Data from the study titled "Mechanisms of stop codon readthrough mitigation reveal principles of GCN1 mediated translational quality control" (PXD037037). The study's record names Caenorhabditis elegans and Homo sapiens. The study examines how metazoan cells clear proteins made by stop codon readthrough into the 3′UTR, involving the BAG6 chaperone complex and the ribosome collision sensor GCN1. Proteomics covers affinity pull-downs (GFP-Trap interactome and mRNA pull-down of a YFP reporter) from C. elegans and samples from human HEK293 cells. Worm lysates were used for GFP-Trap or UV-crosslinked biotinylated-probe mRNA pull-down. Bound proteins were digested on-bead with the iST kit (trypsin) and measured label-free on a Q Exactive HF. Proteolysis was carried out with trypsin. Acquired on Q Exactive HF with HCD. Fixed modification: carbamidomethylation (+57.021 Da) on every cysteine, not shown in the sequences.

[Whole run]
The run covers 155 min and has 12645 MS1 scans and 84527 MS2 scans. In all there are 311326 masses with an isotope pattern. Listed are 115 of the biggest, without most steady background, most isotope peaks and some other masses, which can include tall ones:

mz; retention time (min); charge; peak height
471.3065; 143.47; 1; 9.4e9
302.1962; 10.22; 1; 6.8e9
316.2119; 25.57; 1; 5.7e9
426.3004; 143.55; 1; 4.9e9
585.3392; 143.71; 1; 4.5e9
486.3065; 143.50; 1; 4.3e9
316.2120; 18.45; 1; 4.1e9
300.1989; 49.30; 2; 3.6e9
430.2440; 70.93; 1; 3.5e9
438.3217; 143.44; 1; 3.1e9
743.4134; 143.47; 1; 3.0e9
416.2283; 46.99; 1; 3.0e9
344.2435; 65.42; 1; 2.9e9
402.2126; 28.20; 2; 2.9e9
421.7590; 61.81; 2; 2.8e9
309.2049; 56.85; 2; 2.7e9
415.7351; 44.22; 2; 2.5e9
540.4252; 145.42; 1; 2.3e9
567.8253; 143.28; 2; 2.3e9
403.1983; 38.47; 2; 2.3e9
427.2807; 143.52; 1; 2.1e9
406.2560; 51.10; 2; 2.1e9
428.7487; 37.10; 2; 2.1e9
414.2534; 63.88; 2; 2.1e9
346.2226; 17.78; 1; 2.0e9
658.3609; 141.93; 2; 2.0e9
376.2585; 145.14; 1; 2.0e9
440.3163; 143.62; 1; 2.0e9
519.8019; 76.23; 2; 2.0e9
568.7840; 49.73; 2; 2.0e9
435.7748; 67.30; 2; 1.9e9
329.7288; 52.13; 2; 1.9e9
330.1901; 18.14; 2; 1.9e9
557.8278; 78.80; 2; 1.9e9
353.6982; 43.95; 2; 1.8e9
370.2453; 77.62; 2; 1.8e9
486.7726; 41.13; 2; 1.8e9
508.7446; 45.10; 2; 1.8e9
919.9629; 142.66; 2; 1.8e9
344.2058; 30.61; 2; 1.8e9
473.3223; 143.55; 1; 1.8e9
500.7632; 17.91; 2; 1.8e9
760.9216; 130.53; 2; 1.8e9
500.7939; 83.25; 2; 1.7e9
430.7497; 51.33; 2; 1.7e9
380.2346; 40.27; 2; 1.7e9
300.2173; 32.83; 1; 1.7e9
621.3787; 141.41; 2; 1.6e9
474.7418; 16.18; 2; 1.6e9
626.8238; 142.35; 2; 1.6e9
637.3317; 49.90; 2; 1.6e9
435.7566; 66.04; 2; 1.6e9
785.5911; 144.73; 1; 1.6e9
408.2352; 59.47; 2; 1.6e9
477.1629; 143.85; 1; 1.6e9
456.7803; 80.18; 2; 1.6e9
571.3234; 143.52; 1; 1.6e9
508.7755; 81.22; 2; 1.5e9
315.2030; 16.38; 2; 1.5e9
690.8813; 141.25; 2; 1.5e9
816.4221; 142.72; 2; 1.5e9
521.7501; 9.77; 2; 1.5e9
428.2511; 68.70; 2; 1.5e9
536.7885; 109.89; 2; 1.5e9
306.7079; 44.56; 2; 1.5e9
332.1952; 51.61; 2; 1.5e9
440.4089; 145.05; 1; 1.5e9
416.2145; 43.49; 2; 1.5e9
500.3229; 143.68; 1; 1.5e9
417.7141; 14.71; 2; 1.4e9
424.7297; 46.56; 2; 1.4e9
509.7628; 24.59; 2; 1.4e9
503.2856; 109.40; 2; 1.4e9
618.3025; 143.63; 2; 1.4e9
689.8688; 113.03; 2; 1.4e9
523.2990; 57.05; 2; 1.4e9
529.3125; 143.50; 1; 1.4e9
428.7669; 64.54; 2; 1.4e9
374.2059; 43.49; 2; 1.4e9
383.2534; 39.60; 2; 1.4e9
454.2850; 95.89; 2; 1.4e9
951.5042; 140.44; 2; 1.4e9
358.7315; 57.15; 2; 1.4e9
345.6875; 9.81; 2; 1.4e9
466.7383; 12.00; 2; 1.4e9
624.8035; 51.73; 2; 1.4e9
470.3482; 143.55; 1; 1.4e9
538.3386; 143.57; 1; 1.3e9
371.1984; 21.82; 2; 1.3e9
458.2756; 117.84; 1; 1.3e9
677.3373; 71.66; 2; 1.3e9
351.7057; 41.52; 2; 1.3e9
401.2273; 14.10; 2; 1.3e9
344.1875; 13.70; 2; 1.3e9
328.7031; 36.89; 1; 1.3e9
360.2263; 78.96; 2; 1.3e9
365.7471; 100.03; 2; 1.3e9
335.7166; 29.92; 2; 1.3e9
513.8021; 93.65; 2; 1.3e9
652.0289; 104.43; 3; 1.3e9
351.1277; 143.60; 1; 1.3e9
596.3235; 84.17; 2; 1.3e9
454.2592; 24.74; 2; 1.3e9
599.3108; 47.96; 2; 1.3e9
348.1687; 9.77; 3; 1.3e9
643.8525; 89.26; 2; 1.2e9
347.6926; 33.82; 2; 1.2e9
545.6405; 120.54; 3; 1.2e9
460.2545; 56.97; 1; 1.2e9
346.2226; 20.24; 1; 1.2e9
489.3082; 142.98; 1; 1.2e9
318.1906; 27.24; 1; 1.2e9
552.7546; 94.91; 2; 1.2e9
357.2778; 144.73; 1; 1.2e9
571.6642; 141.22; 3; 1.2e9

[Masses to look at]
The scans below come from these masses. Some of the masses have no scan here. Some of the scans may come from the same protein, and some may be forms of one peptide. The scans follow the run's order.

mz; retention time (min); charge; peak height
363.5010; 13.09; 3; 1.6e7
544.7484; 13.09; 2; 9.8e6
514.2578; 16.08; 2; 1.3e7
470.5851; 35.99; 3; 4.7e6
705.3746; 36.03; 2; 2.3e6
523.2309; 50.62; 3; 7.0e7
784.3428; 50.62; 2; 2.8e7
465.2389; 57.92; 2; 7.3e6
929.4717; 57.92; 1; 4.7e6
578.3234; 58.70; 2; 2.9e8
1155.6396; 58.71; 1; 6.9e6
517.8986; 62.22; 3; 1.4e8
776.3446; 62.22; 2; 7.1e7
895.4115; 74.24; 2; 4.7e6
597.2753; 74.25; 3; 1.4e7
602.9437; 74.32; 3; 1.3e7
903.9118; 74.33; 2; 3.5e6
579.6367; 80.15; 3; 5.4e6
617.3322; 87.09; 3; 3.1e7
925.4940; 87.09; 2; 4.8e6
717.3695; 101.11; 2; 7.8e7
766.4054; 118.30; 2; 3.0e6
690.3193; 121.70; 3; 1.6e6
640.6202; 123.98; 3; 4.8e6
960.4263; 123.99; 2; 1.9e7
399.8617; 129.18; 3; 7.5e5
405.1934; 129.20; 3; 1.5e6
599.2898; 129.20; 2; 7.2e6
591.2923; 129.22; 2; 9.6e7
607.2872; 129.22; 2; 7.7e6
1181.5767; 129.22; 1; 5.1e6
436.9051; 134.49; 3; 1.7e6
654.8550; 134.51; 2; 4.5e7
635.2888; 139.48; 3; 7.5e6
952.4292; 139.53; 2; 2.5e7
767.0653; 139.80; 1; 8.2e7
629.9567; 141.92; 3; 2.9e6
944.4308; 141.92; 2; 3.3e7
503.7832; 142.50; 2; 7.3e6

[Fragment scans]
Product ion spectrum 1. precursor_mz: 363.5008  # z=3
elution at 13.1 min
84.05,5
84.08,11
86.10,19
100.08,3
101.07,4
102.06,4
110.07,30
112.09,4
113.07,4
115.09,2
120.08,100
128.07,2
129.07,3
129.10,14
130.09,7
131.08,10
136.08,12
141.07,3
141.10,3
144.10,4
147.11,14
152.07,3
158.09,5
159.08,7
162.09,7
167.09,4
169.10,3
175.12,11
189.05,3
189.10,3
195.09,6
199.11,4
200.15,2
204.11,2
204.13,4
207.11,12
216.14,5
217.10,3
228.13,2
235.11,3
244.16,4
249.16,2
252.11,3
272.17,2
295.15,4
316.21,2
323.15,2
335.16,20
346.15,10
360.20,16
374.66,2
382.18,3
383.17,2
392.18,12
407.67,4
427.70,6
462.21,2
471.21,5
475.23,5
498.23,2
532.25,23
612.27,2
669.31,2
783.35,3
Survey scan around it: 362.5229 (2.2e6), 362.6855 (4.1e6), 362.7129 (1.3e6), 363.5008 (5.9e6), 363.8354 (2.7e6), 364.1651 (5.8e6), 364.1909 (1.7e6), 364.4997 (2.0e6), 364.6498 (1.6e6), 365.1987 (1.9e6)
Interpreted peaks:
y1 +R	175.12
y4 +GAG	360.20
y5 +D	475.23
y6 +G	532.25
y7 +H	669.31
y7++	335.16
y9 +GG	783.35
y9++	392.18
y10++ +A	427.70
y11++ +S	471.21
b2 +FS	235.11
y1-NH3	158.09
y9-H2O++	383.17
y11-H2O++	462.21
b2-H2O	217.10
a2	207.11
int. AG-CO	101.07
int. AG	129.07
int. SA-CO	131.08
int. SA-H2O	141.07
int. SA	159.08
int. GH-CO	167.09
int. GH	195.09
int. GGH	252.11
int. AGGH	323.15
immonium H	110.07
immonium R-NH3	112.09
immonium F	120.08
Putative peptide: FSAGGHGDGAGR, near certain, 99%

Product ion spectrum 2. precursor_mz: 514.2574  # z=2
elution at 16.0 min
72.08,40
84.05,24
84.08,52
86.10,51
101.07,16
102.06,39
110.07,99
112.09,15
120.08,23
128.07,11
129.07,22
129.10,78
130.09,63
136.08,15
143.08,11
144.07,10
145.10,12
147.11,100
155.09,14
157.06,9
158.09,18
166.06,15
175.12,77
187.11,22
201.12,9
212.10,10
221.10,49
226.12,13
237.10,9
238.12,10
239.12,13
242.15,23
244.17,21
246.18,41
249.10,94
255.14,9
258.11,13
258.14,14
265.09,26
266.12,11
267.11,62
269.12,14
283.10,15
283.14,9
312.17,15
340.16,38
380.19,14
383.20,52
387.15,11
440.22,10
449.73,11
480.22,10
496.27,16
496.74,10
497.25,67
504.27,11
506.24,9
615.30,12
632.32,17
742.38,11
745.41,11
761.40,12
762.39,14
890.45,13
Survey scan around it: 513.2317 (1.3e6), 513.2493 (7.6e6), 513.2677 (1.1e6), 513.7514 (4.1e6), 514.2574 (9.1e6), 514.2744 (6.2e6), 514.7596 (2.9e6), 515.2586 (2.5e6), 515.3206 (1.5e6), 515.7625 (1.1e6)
Interpreted peaks:
y1 +K	147.11
y2 +V	246.18
y4 +EE	504.27
y5 +Q	632.32
y6 +I	745.41
y7++ +H(ox)	449.73
b2 +EH(ox)	283.10
y1-H2O	129.10
y1-NH3	130.09
y5-NH3	615.30
b2-H2O	265.09
b4-H2O	506.24
a1	102.06
int. QEE	387.15
immonium V	72.08
immonium E-H2O	84.05
immonium K-NH3	84.08
immonium L/I	86.10
immonium Q	101.07
immonium H	110.07
Putative peptide: EH(ox)IQEEVK, likely, 70%

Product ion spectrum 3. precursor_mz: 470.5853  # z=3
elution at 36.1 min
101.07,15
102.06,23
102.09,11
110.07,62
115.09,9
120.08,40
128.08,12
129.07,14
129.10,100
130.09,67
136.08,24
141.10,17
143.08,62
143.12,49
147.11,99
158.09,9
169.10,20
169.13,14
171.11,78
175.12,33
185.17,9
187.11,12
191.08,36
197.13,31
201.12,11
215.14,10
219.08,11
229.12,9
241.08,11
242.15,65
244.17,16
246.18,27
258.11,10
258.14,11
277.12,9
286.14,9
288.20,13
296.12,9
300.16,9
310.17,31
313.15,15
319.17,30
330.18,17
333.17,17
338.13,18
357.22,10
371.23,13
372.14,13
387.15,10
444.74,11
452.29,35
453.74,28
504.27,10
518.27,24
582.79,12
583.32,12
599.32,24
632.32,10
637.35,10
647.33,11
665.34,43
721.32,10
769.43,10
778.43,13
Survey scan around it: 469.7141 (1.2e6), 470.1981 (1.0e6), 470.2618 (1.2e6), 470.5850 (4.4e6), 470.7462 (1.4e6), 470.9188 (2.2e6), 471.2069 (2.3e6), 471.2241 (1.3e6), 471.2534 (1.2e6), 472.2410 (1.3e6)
Interpreted peaks:
y1 +K	147.11
y2 +V	246.18
y4 +EE	504.27
y5 +Q	632.32
b5	665.34
b5++	333.17
b6 +I	778.43
b7++ +Q	453.74
b8++ +E	518.27
b9++ +E	582.79
y1-H2O	129.10
y1-NH3	130.09
b5-H2O	647.33
b7-H2O++	444.74
a1	102.06
a2	215.14
a5	637.35
int. QEE	387.15
immonium Q	101.07
immonium H	110.07
Putative peptide: ELREHIQEEVK, near certain, 99%

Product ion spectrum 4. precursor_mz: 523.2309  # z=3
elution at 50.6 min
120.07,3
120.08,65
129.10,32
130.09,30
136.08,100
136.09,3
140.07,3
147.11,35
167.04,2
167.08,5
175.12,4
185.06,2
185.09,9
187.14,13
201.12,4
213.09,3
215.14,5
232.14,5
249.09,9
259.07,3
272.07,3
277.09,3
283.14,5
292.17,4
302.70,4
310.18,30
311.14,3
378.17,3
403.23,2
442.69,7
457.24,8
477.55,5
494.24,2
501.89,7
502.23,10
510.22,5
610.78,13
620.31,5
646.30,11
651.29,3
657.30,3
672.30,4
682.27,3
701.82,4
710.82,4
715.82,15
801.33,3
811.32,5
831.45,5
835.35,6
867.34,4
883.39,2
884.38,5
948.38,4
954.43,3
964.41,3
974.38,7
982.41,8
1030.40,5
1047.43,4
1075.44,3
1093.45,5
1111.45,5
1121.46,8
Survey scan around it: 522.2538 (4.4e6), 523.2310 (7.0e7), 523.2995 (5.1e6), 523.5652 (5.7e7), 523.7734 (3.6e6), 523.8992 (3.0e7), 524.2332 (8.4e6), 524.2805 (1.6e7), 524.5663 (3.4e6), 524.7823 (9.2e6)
Interpreted peaks:
y1 +K	147.11
y2 +Y	310.18
y3 +F	457.24
y4 +Y	620.31
y9++	610.78
y10++ +A	646.30
y11++ +E	710.82
b2 +M(ox)E	277.09
b8	948.38
y1-H2O	129.10
y1-NH3	130.09
y2-H2O	292.17
y11-H2O++	701.82
b2-CH4SO	213.09
b2-H2O	259.07
b8-CH4SO	884.38
b9-CH4SO	1047.43
a2	249.09
precursor-CH4SO+++	501.89
int. YF-CO	283.14
int. YF	311.14
immonium F	120.08
immonium Y	136.08
precursor-CH4SO+++ isotope	502.23
Putative peptide: M(ox)EAAREDEYFYK, near certain, 99%

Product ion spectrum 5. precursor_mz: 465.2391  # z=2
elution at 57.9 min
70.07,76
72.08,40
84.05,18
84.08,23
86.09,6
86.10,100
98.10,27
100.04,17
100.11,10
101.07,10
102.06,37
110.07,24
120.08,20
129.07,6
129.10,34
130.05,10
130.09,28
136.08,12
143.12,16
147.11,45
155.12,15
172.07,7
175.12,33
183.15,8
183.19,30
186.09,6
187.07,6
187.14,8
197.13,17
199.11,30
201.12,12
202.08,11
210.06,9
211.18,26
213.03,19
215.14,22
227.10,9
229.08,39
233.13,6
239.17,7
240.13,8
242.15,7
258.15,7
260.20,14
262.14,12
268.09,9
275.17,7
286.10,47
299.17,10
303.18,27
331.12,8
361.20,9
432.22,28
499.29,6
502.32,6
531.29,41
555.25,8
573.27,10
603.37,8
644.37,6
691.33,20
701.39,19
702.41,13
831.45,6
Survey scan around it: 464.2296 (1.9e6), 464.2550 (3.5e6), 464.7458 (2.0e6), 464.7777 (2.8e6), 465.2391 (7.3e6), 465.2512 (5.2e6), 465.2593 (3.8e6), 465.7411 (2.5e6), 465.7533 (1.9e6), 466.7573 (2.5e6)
Interpreted peaks:
y1 +R	175.12
y2 +Q	303.18
y3 +E	432.22
y4 +V	531.29
y5 +L	644.37
y6 +G	701.39
b1 +(ac)-G	100.04
b2 +E	229.08
b3 +G	286.10
b3-H2O	268.09
immonium V	72.08
immonium E-H2O	84.05
immonium L/I	86.10
immonium Q	101.07
immonium E	102.06
Putative peptide: (ac)-GEGLVEQR, near certain, 99%

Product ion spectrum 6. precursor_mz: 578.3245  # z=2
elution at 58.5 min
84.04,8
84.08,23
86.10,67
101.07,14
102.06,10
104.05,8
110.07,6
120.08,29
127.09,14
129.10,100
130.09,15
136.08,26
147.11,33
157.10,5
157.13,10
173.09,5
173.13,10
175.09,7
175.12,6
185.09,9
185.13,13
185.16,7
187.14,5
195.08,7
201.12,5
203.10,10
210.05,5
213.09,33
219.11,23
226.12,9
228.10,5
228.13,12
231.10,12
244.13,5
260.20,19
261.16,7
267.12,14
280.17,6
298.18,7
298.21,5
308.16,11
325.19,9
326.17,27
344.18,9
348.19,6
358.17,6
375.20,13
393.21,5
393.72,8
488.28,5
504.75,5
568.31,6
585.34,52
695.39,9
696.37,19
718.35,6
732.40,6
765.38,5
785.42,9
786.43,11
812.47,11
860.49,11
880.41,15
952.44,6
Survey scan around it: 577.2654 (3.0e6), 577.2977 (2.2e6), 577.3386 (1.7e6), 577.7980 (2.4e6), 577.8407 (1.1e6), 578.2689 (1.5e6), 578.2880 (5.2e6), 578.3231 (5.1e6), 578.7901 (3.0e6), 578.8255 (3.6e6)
Interpreted peaks:
y1 +K	147.11
y2 +N	261.16
y3 +N	375.20
y4 +L	488.28
y5 +P	585.34
y7 +VQ	812.47
b2 +ET	231.10
b3 +I	344.18
y1-H2O	129.10
y1-NH3	130.09
y2-NH3	244.13
y3-NH3	358.17
y5-NH3	568.31
y6-NH3	696.37
b2-H2O	213.09
b3-H2O	326.17
a1	102.06
a2	203.10
int. VQP	325.19
immonium E-H2O	84.04
immonium K-NH3	84.08
immonium L/I	86.10
immonium Q	101.07
Putative peptide: ETIVQPLNNK, near certain, 99%

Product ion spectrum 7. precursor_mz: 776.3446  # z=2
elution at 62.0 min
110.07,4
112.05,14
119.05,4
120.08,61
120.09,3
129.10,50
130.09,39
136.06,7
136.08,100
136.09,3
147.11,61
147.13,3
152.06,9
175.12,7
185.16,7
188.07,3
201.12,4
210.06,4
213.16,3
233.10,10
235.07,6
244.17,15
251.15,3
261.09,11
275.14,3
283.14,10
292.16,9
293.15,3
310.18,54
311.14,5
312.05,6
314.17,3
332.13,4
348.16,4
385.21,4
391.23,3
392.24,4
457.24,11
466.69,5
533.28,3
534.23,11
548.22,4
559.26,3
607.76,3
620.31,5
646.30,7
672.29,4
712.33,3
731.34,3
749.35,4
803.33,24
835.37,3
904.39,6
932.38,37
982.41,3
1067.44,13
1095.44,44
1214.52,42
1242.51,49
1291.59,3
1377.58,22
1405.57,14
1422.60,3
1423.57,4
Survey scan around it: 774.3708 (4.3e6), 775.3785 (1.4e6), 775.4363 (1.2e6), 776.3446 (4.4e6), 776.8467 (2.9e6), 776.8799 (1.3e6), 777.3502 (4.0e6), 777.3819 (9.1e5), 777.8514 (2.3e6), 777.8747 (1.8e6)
Compared with scan 4, this peptide measures about 16.00 Da lighter. Recurring here: that scan's y1, y2, y3, y4 and y10++. Moved by the same mass: scan 4's b2 to 261.09, b8 to 932.38.
Interpreted peaks:
y1 +K	147.11
y2 +Y	310.18
y3 +F	457.24
y4 +Y	620.31
y5 +E	749.35
y10	1291.59
y10++	646.30
b2 +ME	261.09
b3 +A	332.13
b5 +AR	559.26
b7 +ED	803.33
b8 +E	932.38
b8++	466.69
b9 +Y	1095.44
b9++	548.22
b10 +F	1242.51
b11 +Y	1405.57
y1-H2O	129.10
y1-NH3	130.09
y2-H2O	292.16
y2-NH3	293.15
y5-H2O	731.34
a2	233.10
a9	1067.44
a10	1214.52
a11	1377.58
int. YF-CO	283.14
int. YF	311.14
immonium F	120.08
immonium Y	136.08
Putative peptide: MEAAREDEYFYK, near certain, 99%

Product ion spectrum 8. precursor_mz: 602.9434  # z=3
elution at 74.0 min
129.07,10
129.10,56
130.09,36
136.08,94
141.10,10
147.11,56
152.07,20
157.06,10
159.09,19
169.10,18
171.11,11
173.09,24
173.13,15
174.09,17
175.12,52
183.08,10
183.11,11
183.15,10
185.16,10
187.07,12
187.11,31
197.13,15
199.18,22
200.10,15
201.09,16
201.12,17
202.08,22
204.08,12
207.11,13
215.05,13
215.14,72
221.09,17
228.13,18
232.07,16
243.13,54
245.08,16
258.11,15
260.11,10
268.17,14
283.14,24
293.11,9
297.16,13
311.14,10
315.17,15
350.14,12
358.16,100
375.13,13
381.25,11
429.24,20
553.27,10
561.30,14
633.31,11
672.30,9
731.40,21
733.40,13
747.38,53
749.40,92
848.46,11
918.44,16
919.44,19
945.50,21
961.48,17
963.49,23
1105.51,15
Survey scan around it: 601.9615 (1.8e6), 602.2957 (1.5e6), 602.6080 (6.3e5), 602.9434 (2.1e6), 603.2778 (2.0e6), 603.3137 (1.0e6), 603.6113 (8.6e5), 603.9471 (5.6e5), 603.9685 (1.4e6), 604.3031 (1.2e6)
Interpreted peaks:
y1 +K	147.11
y10++	633.31
b2 +AC	232.07
y1-H2O	129.10
y1-NH3	130.09
a2	204.08
immonium Y	136.08
Putative peptide: ACFYEANEQYRLDK, toss-up, 60%

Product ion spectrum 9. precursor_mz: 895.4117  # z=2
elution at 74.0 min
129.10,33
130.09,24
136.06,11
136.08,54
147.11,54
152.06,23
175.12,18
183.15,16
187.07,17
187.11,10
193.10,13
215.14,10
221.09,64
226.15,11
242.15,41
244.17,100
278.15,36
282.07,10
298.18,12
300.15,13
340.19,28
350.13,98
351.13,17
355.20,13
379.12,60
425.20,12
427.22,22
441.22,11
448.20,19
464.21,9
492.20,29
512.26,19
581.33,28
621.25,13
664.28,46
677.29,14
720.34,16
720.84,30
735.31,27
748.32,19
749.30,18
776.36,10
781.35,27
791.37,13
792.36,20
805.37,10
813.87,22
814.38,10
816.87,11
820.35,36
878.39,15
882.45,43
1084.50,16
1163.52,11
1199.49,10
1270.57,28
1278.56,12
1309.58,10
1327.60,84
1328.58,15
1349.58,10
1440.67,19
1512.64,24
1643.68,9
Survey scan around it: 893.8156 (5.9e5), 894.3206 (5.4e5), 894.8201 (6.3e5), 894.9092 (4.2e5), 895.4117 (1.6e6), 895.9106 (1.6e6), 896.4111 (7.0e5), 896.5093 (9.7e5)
Interpreted peaks:
y1 +K	147.11
y2 +M	278.15
y3 +Y	441.22
y4 +A	512.26
y7 +VRD	882.45
y9 +SD	1084.50
y11 +GE	1270.57
y12 +G	1327.60
y13 +L	1440.67
y13++	720.84
y15++ +GE	813.87
b2 +YG	221.09
b3 +E	350.13
b11	1163.52
b12 +D	1278.56
b13 +A	1349.58
b14 +Y	1512.64
b15 +M	1643.68
y1-H2O	129.10
y1-NH3	130.09
y12-H2O	1309.58
y14-H2O++	776.36
y15-NH3++	805.37
b14-NH3++	748.32
a2	193.10
int. GE	187.07
int. GEL	300.15
immonium Y	136.08
Putative peptide: YGELGGESDVRDAYMK, near certain, 99%

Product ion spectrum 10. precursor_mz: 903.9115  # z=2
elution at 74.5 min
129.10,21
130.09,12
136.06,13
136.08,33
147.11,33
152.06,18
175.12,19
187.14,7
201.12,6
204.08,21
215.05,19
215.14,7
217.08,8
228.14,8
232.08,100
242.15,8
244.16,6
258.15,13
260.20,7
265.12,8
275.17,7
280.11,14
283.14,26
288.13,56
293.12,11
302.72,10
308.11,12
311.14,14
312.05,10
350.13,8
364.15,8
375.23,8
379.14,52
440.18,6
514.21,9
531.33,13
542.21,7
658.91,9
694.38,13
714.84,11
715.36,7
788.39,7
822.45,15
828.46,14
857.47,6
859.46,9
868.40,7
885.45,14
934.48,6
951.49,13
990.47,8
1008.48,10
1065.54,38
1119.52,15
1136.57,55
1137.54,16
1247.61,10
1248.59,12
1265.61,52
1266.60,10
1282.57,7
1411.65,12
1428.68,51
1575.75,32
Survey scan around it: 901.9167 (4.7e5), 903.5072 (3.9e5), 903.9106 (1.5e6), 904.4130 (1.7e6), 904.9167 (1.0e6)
Interpreted peaks:
y1 +K	147.11
y3 +LD	375.23
y4 +R	531.33
y5 +Y	694.38
y6 +Q	822.45
y7 +E	951.49
y8 +N	1065.54
y9 +A	1136.57
y10 +E	1265.61
y11 +Y	1428.68
y11++	714.84
y12 +F	1575.75
y12++	788.39
y13++ +C	868.40
b2 +AC	232.08
b3 +F	379.14
b4 +Y	542.21
y1-H2O	129.10
y1-NH3	130.09
y7-NH3	934.48
y10-H2O	1247.61
y10-NH3	1248.59
y11-NH3	1411.65
a2	204.08
a4	514.21
int. YE-CO	265.12
int. CF-CO	280.11
int. FY-CO	283.14
int. YE	293.12
int. CF	308.11
int. FY	311.14
int. YEA	364.15
int. FYE	440.18
immonium Y	136.08
Putative peptide: ACFYEANEQYRLDK, near certain, 99%

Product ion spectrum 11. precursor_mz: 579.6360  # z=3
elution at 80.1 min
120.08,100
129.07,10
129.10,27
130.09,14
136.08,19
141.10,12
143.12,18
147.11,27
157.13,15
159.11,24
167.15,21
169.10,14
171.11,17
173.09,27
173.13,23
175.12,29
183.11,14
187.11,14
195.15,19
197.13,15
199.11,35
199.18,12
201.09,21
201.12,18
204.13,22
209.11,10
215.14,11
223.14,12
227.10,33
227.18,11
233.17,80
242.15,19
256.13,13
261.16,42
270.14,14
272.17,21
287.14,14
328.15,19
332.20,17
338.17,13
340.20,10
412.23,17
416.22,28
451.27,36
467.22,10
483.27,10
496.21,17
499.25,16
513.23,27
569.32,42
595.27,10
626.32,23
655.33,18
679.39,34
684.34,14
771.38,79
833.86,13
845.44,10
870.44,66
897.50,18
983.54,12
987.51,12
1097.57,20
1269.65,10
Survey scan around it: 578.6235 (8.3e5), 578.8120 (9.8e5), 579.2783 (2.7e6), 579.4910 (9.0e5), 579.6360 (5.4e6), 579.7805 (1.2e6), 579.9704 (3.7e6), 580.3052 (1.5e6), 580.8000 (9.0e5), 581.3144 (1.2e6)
Interpreted peaks:
y1 +R	175.12
y5	569.32
y6 +D	684.34
y7 +S	771.38
y8 +V	870.44
y9 +I	983.54
y10 +N	1097.57
y12 +TA	1269.65
y14+++ +PE	499.25
b2 +GA	129.07
b3 +L	242.15
y12-H2O++	626.32
int. TAN	287.14
int. PET	328.15
int. PETAN	513.23
Putative peptide: GALPETANIVSDGHTVR, near certain, 99%

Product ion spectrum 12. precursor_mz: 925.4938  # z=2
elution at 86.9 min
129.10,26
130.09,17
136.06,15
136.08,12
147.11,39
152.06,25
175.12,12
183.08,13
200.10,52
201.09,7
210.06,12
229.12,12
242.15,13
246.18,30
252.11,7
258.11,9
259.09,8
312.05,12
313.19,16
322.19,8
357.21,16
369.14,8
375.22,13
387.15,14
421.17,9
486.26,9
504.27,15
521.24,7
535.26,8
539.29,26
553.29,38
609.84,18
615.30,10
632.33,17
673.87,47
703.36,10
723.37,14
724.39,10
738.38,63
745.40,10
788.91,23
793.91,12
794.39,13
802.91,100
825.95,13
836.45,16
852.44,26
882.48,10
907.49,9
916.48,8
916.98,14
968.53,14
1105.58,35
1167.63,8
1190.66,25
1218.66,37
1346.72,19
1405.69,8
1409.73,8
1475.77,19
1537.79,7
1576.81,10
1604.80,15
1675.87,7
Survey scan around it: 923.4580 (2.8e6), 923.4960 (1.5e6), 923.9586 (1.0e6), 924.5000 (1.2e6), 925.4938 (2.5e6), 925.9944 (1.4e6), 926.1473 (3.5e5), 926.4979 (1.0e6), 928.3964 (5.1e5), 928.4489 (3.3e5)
Compared with scan 3, the neutral mass is about 440.24 Da heavier. Shared peaks include scan 3's y1, y2, y4 and y5. Moved by the same mass, divided by the ion's charge: scan 3's b5 to 1105.58 (b9 here), b5++ to 553.29 (b9++ here), b6 to 1218.66 (b10 here), b7++ to 673.87 (b11++ here), b8++ to 738.38 (b12++ here).
Interpreted peaks:
y1 +K	147.11
y2 +V	246.18
y3 +E	375.22
y4 +E	504.27
y5 +Q	632.33
y6 +I	745.40
y7 +H	882.48
y9 +RE	1167.63
y11 +EL	1409.73
y12 +Q	1537.79
y13++ +L	825.95
b2 +AQ	200.10
b3 +L	313.19
b8	968.53
b9 +H	1105.58
b9++	553.29
b10 +I	1218.66
b10++	609.84
b11 +Q	1346.72
b11++	673.87
b12 +E	1475.77
b12++	738.38
b13 +E	1604.80
b13++	802.91
b14++ +V	852.44
y1-H2O	129.10
y1-NH3	130.09
y3-H2O	357.21
y4-H2O	486.26
y5-NH3	615.30
b2-NH3	183.08
b13-H2O++	793.91
b13-NH3++	794.39
a10	1190.66
a13	1576.81
precursor-H2O++	916.48
precursor-NH3++	916.98
int. EV	229.12
int. QL	242.15
int. QE	258.11
int. EE	259.09
int. QEE-H2O	369.14
int. QEE	387.15
Putative peptide: AQLQELREHIQEEVK, near certain, 99%

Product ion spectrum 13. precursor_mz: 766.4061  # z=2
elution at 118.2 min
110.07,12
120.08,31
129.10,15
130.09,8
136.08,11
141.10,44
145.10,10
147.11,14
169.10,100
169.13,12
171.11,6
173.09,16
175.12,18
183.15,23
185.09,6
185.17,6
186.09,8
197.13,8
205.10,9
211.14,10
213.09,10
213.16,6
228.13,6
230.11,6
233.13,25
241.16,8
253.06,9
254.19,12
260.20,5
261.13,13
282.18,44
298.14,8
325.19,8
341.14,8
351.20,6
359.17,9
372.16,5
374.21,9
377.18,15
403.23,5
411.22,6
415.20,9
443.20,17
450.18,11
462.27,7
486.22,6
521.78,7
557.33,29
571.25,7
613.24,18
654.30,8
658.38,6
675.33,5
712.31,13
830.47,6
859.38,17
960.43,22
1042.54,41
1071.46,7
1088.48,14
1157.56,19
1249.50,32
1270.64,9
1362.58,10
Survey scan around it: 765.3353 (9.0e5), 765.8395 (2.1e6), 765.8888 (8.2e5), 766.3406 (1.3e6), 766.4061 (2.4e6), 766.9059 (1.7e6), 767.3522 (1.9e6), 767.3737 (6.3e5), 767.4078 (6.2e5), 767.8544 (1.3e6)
Interpreted peaks:
y1 +K	147.11
y2 +I	260.20
y5 +PAE	557.33
y6 +T	658.38
y8 +TA	830.47
y10 +PD	1042.54
y10++	521.78
b2 +TA	173.09
b4 +FG	377.18
y1-H2O	129.10
y1-NH3	130.09
b4-H2O	359.17
a2	145.10
int. PAE	298.14
int. PAEI	411.22
int. PDTAT	486.22
immonium F	120.08
Putative peptide: TAFGLPDTATPAEIK, near certain, 98%

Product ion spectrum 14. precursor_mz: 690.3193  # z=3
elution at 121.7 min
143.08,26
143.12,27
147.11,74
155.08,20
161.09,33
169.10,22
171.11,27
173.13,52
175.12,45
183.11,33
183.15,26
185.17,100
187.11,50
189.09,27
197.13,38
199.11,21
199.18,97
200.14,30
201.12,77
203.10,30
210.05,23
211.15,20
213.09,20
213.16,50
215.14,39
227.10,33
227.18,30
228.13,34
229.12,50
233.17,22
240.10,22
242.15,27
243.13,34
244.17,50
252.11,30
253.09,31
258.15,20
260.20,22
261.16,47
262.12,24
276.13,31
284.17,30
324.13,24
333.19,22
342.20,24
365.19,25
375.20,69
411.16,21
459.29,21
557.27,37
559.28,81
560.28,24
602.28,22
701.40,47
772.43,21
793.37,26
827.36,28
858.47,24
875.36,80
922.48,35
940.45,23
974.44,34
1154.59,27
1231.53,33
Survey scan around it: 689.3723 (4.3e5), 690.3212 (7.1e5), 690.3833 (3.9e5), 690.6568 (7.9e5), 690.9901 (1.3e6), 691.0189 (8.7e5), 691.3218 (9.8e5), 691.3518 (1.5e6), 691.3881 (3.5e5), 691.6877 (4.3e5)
Interpreted peaks:
y1 +K	147.11
y2 +H	284.17
y5 +SGE	557.27
y8 +GCT	875.36
y9 +V	974.44
y11 +EQ	1231.53
b2 +TS	189.09
a2	161.09
Putative peptide: TSNFGAFLEQVGCTSGEHK, very likely, 90%

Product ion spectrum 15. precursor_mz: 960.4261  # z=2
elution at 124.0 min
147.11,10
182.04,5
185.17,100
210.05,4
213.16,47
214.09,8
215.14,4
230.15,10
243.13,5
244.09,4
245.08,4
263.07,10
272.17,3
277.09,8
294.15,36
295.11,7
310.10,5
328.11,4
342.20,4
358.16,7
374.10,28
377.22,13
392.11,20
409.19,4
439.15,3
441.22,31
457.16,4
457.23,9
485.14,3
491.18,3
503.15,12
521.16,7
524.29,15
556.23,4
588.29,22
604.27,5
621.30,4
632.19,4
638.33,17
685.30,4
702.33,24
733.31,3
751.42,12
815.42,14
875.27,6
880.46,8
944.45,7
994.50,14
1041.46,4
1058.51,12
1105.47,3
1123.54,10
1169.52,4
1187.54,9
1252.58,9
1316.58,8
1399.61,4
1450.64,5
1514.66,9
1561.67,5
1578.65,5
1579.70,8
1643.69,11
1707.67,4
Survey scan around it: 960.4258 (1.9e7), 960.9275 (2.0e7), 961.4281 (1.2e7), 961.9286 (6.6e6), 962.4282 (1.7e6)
Interpreted peaks:
y1 +K	147.11
y2 +M(ox)	294.15
y3 +F	441.22
y4 +F	588.29
y5 +N	702.33
y6 +L	815.42
y7 +E	944.45
y8 +N	1058.51
y9 +E	1187.54
y10 +E	1316.58
y12 +DM(ox)	1578.65
b2 +VI	213.16
b3 +E	342.20
b4 +D	457.23
b5 +M(ox)	604.27
b6 +E	733.31
y2-CH4SO	230.15
y3-CH4SO	377.22
y4-CH4SO	524.29
y5-CH4SO	638.33
y5-NH3	685.30
y6-CH4SO	751.42
y7-CH4SO	880.46
y8-CH4SO	994.50
y8-NH3	1041.46
y9-CH4SO	1123.54
y9-H2O	1169.52
y10-CH4SO	1252.58
y13-CH4SO	1643.69
a2	185.17
int. IE-CO	215.14
int. IE	243.13
int. EN	244.09
int. ED	245.08
int. DM(ox)	263.07
int. M(ox)E	277.09
int. FM(ox)	295.11
int. IED	358.16
int. EDM(ox)-H2O	374.10
int. EDM(ox)	392.11
int. NFF	409.19
int. EDM(ox)E	521.16
int. NFFM(ox)	556.23
Putative peptide: VIEDM(ox)EENELNFFM(ox)K, near certain, 99%

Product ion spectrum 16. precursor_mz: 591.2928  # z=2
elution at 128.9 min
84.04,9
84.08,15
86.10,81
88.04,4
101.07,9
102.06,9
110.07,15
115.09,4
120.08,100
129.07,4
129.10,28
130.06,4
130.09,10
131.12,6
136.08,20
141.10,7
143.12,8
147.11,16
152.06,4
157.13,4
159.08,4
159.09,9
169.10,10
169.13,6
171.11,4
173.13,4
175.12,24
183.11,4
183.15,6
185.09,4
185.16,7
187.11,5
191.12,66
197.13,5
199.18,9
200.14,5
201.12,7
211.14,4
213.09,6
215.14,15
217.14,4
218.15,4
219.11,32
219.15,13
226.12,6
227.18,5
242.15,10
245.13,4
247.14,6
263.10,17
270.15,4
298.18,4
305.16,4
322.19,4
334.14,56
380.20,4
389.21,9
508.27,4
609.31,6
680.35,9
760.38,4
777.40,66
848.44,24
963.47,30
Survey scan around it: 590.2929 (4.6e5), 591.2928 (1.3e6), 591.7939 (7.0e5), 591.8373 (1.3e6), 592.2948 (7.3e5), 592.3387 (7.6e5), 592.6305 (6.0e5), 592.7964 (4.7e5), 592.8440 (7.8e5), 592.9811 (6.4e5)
Interpreted peaks:
y1 +R	175.12
y2 +F	322.19
y3 +W	508.27
y4 +T	609.31
y5 +A	680.35
y6 +P	777.40
y6++	389.21
y7 +A	848.44
y8 +D	963.47
b2 +AF	219.11
b3 +D	334.14
y2-NH3	305.16
y6-NH3	760.38
y6-H2O++	380.20
a2	191.12
int. AP-CO	141.10
int. AP	169.10
int. FD	263.10
int. PAT	270.15
immonium D	88.04
immonium F	120.08
immonium W	159.09
Putative peptide: AFDAPATWFR, near certain, 99%

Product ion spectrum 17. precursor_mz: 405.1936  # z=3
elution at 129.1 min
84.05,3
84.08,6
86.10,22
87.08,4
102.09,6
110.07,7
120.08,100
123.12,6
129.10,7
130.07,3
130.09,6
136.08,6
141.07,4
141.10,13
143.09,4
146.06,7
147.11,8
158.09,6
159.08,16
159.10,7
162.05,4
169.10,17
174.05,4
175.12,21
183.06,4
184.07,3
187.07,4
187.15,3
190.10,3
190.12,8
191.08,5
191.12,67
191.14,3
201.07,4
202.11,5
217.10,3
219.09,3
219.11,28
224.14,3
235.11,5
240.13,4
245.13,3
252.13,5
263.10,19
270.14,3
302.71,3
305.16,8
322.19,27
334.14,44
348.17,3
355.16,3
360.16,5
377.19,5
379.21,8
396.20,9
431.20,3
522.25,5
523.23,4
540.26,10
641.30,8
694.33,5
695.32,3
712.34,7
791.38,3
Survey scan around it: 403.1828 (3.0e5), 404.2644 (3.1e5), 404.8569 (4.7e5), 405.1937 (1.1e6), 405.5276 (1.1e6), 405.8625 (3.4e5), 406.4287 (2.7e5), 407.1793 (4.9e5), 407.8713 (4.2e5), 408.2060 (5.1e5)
Against scan 16, this peptide measures about 31.99 Da heavier. The peaks in common include that scan's b2, b3, y1 and y2. Shifted by that mass: scan 16's y3 to 540.26, y4 to 641.30, y5 to 712.34.
Interpreted peaks:
y1 +R	175.12
y2 +F	322.19
y3 +W(diox)	540.26
y4 +T	641.30
y5 +A	712.34
b2 +AF	219.11
b3 +D	334.14
y1-NH3	158.09
y2-NH3	305.16
y3-H2O	522.25
y3-NH3	523.23
y5-H2O	694.33
y6-H2O	791.38
y6-H2O++	396.20
a2	191.12
int. AP-CO	141.10
int. DA-CO	159.08
int. AP	169.10
int. DA	187.07
int. FD-CO	235.11
int. APA	240.13
int. PAT-H2O	252.13
int. FD	263.10
int. PAT	270.14
int. DAPA	355.16
immonium F	120.08
Putative peptide: AFDAPATW(diox)FR, very likely, 90%

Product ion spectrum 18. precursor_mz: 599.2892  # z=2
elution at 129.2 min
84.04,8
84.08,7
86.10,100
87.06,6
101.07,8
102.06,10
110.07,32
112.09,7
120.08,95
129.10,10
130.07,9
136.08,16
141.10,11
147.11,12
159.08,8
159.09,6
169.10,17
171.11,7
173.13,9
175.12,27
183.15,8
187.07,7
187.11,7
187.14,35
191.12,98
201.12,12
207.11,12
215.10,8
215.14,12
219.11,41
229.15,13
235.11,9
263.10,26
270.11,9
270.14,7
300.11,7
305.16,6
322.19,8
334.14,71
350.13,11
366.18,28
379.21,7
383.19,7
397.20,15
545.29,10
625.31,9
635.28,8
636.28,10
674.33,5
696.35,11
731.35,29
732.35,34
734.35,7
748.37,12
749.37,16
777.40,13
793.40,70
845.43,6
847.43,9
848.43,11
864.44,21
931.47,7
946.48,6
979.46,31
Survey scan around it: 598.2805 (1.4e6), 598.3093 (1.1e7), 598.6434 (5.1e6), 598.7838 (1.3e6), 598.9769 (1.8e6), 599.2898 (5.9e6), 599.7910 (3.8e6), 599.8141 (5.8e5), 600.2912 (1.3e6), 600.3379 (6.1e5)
Relative to scan 16, this peptide measures about 15.99 Da heavier. The peaks in common include that scan's b2, b3, y1 and y2. Moved by the same mass, divided by the ion's charge: that scan's y4 to 625.31, y5 to 696.35, y6 to 793.40, y6++ to 397.20, y7 to 864.44.
Interpreted peaks:
y1 +R	175.12
y2 +F	322.19
y4 +TW(ox)	625.31
y5 +A	696.35
y6 +P	793.40
y6++	397.20
y7 +A	864.44
y8 +D	979.46
b2 +AF	219.11
b3 +D	334.14
y2-NH3	305.16
a2	191.12
int. AP-CO	141.10
int. DA-CO	159.08
int. AP	169.10
int. DA	187.07
int. FD-CO	235.11
int. FD	263.10
int. PAT	270.14
immonium R-NH3	112.09
immonium F	120.08
immonium W	159.09
Putative peptide: AFDAPATW(ox)FR, likely, 75%

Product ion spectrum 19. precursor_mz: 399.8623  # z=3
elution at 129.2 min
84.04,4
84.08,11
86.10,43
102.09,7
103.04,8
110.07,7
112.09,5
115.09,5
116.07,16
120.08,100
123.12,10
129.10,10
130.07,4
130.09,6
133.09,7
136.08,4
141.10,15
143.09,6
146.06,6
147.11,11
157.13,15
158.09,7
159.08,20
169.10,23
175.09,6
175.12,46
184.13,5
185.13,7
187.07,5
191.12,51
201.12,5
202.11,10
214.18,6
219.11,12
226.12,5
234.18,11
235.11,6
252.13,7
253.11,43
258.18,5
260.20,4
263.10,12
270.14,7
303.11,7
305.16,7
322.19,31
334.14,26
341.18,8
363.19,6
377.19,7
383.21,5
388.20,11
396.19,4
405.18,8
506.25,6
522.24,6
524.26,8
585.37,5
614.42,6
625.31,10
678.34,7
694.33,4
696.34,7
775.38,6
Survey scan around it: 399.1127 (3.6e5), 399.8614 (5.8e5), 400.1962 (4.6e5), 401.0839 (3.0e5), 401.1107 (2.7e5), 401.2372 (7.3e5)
Against scan 16, the neutral mass is about 15.99 Da heavier. Recurring here: that scan's b2, b3, y1 and y2. Shifted by that mass: that scan's y3 to 524.26, y4 to 625.31, y5 to 696.34.
Interpreted peaks:
y1 +R	175.12
y2 +F	322.19
y3 +W(ox)	524.26
y4 +T	625.31
y5 +A	696.34
b2 +AF	219.11
b3 +D	334.14
b4 +A	405.18
y1-NH3	158.09
y2-NH3	305.16
y5-H2O	678.34
y6-H2O	775.38
y6-H2O++	388.20
a2	191.12
int. AP-CO	141.10
int. DA-CO	159.08
int. AP	169.10
int. DA	187.07
int. FD-CO	235.11
int. PAT-H2O	252.13
int. FD	263.10
int. PAT	270.14
int. APAT	341.18
immonium R-NH3	112.09
immonium F	120.08
Putative peptide: AFDAPATW(ox)FR, very likely, 90%

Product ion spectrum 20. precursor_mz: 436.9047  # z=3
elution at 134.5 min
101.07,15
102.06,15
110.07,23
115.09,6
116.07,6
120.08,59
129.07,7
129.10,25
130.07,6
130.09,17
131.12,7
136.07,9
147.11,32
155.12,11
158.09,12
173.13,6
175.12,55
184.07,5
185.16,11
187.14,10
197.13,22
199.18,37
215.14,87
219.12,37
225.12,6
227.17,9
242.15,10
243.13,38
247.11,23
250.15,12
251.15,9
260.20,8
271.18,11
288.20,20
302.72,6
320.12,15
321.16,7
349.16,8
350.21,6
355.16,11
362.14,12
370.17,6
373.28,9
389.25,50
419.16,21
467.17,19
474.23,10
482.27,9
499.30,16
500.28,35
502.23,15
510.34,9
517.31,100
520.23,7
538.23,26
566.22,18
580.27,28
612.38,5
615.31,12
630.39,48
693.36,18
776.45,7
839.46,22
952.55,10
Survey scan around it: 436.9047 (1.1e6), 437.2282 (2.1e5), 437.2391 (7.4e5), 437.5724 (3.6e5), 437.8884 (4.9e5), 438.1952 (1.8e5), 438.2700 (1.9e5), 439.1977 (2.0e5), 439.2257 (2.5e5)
Interpreted peaks:
y1 +R	175.12
y2 +L	288.20
y3 +T	389.25
y4 +Q	517.31
y5 +L	630.39
b2 +M(ox)V	247.11
b3 +D	362.14
b4 +G	419.16
b5 +F	566.22
y1-NH3	158.09
y2-NH3	271.18
y4-H2O	499.30
y4-NH3	500.28
y4-H2O++	250.15
y5-H2O	612.38
b4-CH4SO	355.16
b5-CH4SO	502.23
b6-CH4SO	615.31
a2	219.12
a5	538.23
int. TL-CO	187.14
int. TL-H2O	197.13
int. IL-CO	199.18
int. TL	215.14
int. IL	227.17
int. LQ	242.15
int. DGF	320.12
immonium Q	101.07
immonium F	120.08
Putative peptide: M(ox)VDGFILQTLR, near certain, 99%

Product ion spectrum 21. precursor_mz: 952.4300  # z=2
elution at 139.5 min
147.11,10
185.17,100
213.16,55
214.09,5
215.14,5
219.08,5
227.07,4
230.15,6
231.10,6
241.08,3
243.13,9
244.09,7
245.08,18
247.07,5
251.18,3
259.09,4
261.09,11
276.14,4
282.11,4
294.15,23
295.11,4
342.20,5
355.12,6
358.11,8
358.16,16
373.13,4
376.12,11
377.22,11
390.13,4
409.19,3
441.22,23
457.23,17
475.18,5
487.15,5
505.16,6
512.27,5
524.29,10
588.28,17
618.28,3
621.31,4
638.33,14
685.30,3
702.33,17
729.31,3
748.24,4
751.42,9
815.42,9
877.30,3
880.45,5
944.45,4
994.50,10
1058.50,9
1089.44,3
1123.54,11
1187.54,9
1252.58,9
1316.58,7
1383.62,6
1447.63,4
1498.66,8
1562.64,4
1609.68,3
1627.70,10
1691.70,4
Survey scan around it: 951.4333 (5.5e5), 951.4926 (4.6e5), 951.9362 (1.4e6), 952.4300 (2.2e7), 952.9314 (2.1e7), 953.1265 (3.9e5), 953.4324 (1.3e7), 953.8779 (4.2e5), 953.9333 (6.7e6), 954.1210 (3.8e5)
Compared with scan 15, this peptide measures about 15.99 Da lighter. Shared peaks include that scan's y2, y3, y4, y5, y6, y7, y8 and y9.
Interpreted peaks:
y1 +K	147.11
y2 +M(ox)	294.15
y3 +F	441.22
y4 +F	588.28
y5 +N	702.33
y6 +L	815.42
y7 +E	944.45
y8 +N	1058.50
y9 +E	1187.54
y11 +ME	1447.63
y13 +ED	1691.70
b2 +VI	213.16
b3 +E	342.20
b4 +D	457.23
b9	1089.44
y2-CH4SO	230.15
y2-H2O	276.14
y3-CH4SO	377.22
y4-CH4SO	524.29
y5-CH4SO	638.33
y5-NH3	685.30
y6-CH4SO	751.42
y7-CH4SO	880.45
y8-CH4SO	994.50
y9-CH4SO	1123.54
y10-CH4SO	1252.58
y11-CH4SO	1383.62
y12-CH4SO	1498.66
y13-CH4SO	1627.70
a2	185.17
int. IE-CO	215.14
int. DM-CO	219.08
int. ED-H2O	227.07
int. EE-H2O	241.08
int. IE	243.13
int. EN	244.09
int. ED	245.08
int. DM	247.07
int. EE	259.09
int. ME	261.09
int. FM(ox)	295.11
int. EEN-H2O	355.12
int. EDM-H2O	358.11
int. IED	358.16
int. EEN	373.13
int. EDM	376.12
int. MEE	390.13
int. NFF	409.19
int. EDME	505.16
Putative peptide: VIEDMEENELNFFM(ox)K, near certain, 99%

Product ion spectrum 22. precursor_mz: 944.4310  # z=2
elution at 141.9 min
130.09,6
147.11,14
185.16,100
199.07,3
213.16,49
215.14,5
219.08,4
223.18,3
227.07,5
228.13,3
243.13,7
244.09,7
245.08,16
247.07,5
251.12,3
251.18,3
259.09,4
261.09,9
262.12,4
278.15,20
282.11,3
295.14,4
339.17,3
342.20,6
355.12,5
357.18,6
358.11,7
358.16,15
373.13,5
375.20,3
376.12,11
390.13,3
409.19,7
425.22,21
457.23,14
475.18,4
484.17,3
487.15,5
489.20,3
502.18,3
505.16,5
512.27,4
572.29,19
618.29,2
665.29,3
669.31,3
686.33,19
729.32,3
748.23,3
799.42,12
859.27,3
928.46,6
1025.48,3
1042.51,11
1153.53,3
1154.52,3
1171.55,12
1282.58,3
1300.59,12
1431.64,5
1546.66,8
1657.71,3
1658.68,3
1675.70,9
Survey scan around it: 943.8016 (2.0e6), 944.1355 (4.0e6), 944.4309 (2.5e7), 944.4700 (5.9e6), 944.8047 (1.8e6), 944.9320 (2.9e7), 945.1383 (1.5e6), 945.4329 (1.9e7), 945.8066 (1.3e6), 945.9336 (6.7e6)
Against scan 21, this peptide measures about 16.00 Da lighter. The peaks in common include that scan's b2, b3, b4 and y1. Shifted by that mass: scan 21's y2 to 278.15, y3 to 425.22, y4 to 572.29, y5 to 686.33, y6 to 799.42.
Interpreted peaks:
y1 +K	147.11
y2 +M	278.15
y3 +F	425.22
y4 +F	572.29
y5 +N	686.33
y6 +L	799.42
y7 +E	928.46
y8 +N	1042.51
y9 +E	1171.55
y10 +E	1300.59
y11 +M	1431.64
y12 +D	1546.66
y13 +E	1675.70
b2 +VI	213.16
b3 +E	342.20
b4 +D	457.23
y1-NH3	130.09
y5-NH3	669.31
y8-NH3	1025.48
y9-H2O	1153.53
y9-NH3	1154.52
y10-H2O	1282.58
y13-NH3	1658.68
a2	185.16
int. IE-CO	215.14
int. DM-CO	219.08
int. ED-H2O	227.07
int. LN	228.13
int. IE	243.13
int. EN	244.09
int. ED	245.08
int. DM	247.07
int. EE	259.09
int. ME	261.09
int. NF	262.12
int. FF	295.14
int. NEL-H2O	339.17
int. EEN-H2O	355.12
int. NEL	357.18
int. EDM-H2O	358.11
int. IED	358.16
int. EEN	373.13
int. LNF	375.20
int. EDM	376.12
int. MEE	390.13
int. NFF	409.19
int. IEDM	489.20
int. EENE	502.18
int. EDME	505.16
Putative peptide: VIEDMEENELNFFMK, near certain, 99%

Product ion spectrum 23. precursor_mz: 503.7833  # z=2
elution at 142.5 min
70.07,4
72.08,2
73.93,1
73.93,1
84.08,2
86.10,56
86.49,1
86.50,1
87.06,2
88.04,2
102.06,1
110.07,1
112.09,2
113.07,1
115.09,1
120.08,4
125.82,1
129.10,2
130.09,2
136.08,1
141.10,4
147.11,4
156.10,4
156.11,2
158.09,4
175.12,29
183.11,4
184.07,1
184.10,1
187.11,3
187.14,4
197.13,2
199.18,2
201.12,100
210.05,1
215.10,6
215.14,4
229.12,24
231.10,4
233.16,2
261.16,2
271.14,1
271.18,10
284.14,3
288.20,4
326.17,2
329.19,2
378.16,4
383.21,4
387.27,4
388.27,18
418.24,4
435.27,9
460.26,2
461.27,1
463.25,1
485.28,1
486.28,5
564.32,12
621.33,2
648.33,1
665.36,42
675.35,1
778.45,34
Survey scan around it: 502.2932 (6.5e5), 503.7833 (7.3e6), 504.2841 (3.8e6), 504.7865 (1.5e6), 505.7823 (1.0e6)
Interpreted peaks:
y1 +R	175.12
y2 +L	288.20
y3 +F	435.27
y4 +E	564.32
y5 +T	665.36
y6 +I	778.45
b2 +DI	229.12
y1-NH3	158.09
y2-NH3	271.18
y3-NH3	418.24
y5-NH3	648.33
a1	88.04
a2	201.12
int. IT-CO	187.14
int. IT-H2O	197.13
int. IT	215.14
int. TE	231.10
int. FL-CO	233.16
int. FL	261.16
int. TEF	378.16
immonium L/I	86.10
immonium E	102.06
immonium R-NH3	112.09
immonium F	120.08
Putative peptide: DIITEFLR, very likely, 95%

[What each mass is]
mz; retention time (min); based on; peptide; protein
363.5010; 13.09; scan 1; FSAGGHGDGAGR; mai-2
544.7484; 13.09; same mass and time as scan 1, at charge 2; FSAGGHGDGAGR; mai-2
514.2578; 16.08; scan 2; EH(ox)IQEEVK (uncertain); mai-2, if the peptide is right
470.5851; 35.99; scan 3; ELREHIQEEVK; mai-2
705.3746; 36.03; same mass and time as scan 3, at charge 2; ELREHIQEEVK; mai-2
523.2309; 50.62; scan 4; M(ox)EAAREDEYFYK; mai-2
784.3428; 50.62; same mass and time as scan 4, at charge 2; M(ox)EAAREDEYFYK; mai-2
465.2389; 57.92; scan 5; (ac)-GEGLVEQR; ndub-10
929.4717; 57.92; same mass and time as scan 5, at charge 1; (ac)-GEGLVEQR; ndub-10
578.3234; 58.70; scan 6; ETIVQPLNNK; ndub-10
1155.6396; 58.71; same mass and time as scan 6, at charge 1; ETIVQPLNNK; ndub-10
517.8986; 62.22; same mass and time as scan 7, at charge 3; MEAAREDEYFYK; mai-2
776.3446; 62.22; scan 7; MEAAREDEYFYK; mai-2
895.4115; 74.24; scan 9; YGELGGESDVRDAYMK; ndub-10
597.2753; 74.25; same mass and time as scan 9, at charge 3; YGELGGESDVRDAYMK; ndub-10
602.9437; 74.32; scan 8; ACFYEANEQYRLDK (uncertain); ndub-10, if the peptide is right
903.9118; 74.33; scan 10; ACFYEANEQYRLDK; ndub-10
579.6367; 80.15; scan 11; GALPETANIVSDGHTVR; chp-1
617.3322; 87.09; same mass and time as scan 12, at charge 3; AQLQELREHIQEEVK; mai-2
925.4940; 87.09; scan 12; AQLQELREHIQEEVK; mai-2
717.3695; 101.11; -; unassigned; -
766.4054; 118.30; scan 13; TAFGLPDTATPAEIK; rpoa-1
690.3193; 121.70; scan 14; TSNFGAFLEQVGCTSGEHK; chp-1
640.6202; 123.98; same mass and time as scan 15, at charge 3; VIEDM(ox)EENELNFFM(ox)K; ndub-10
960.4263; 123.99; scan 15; VIEDM(ox)EENELNFFM(ox)K; ndub-10
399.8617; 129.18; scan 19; AFDAPATW(ox)FR; ndub-10
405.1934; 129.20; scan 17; AFDAPATW(diox)FR; ndub-10
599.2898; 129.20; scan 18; AFDAPATW(ox)FR (uncertain); ndub-10, if the peptide is right
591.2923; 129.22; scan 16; AFDAPATWFR; ndub-10
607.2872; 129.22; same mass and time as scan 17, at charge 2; AFDAPATW(diox)FR; ndub-10
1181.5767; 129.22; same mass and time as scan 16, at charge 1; AFDAPATWFR; ndub-10
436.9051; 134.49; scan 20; M(ox)VDGFILQTLR; ndub-10
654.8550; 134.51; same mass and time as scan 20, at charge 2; M(ox)VDGFILQTLR; ndub-10
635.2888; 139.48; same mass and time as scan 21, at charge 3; VIEDMEENELNFFM(ox)K; ndub-10
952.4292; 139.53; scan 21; VIEDMEENELNFFM(ox)K; ndub-10
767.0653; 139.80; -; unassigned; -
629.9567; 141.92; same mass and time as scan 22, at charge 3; VIEDMEENELNFFMK; ndub-10
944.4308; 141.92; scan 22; VIEDMEENELNFFMK; ndub-10
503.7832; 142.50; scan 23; DIITEFLR; rpoa-1

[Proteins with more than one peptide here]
- Scans 1, 3, 4, 7 and 12: 4 peptides of ATPase inhibitor mai-2, mitochondrial (mai-2, O44441). These scans cover residues 18-29, 47-58 and 62-76 of its 109 residues. Scan 2 may belong here too.
- Scans 5, 6, 9, 10, 15, 16, 17, 19, 20, 21 and 22: 7 peptides of NADH dehydrogenase [ubiquinone] 1 beta subcomplex subunit 10 (ndub-10, Q93831). These scans cover residues 2-9, 43-62, 87-111 and 131-161 of its 260 residues. Scans 8 and 18 may belong here too.
- Scans 11 and 14: 2 peptides of Cysteine and histidine-rich domain-containing protein 1 (chp-1, G5EEI8). These scans cover residues 193-211 and 240-256 of its 321 residues.
- Scans 13 and 23: 2 peptides of DNA-directed RNA polymerase subunit (rpoa-1, G5ED21). These scans cover residues 200-207 and 863-877 of its 1737 residues.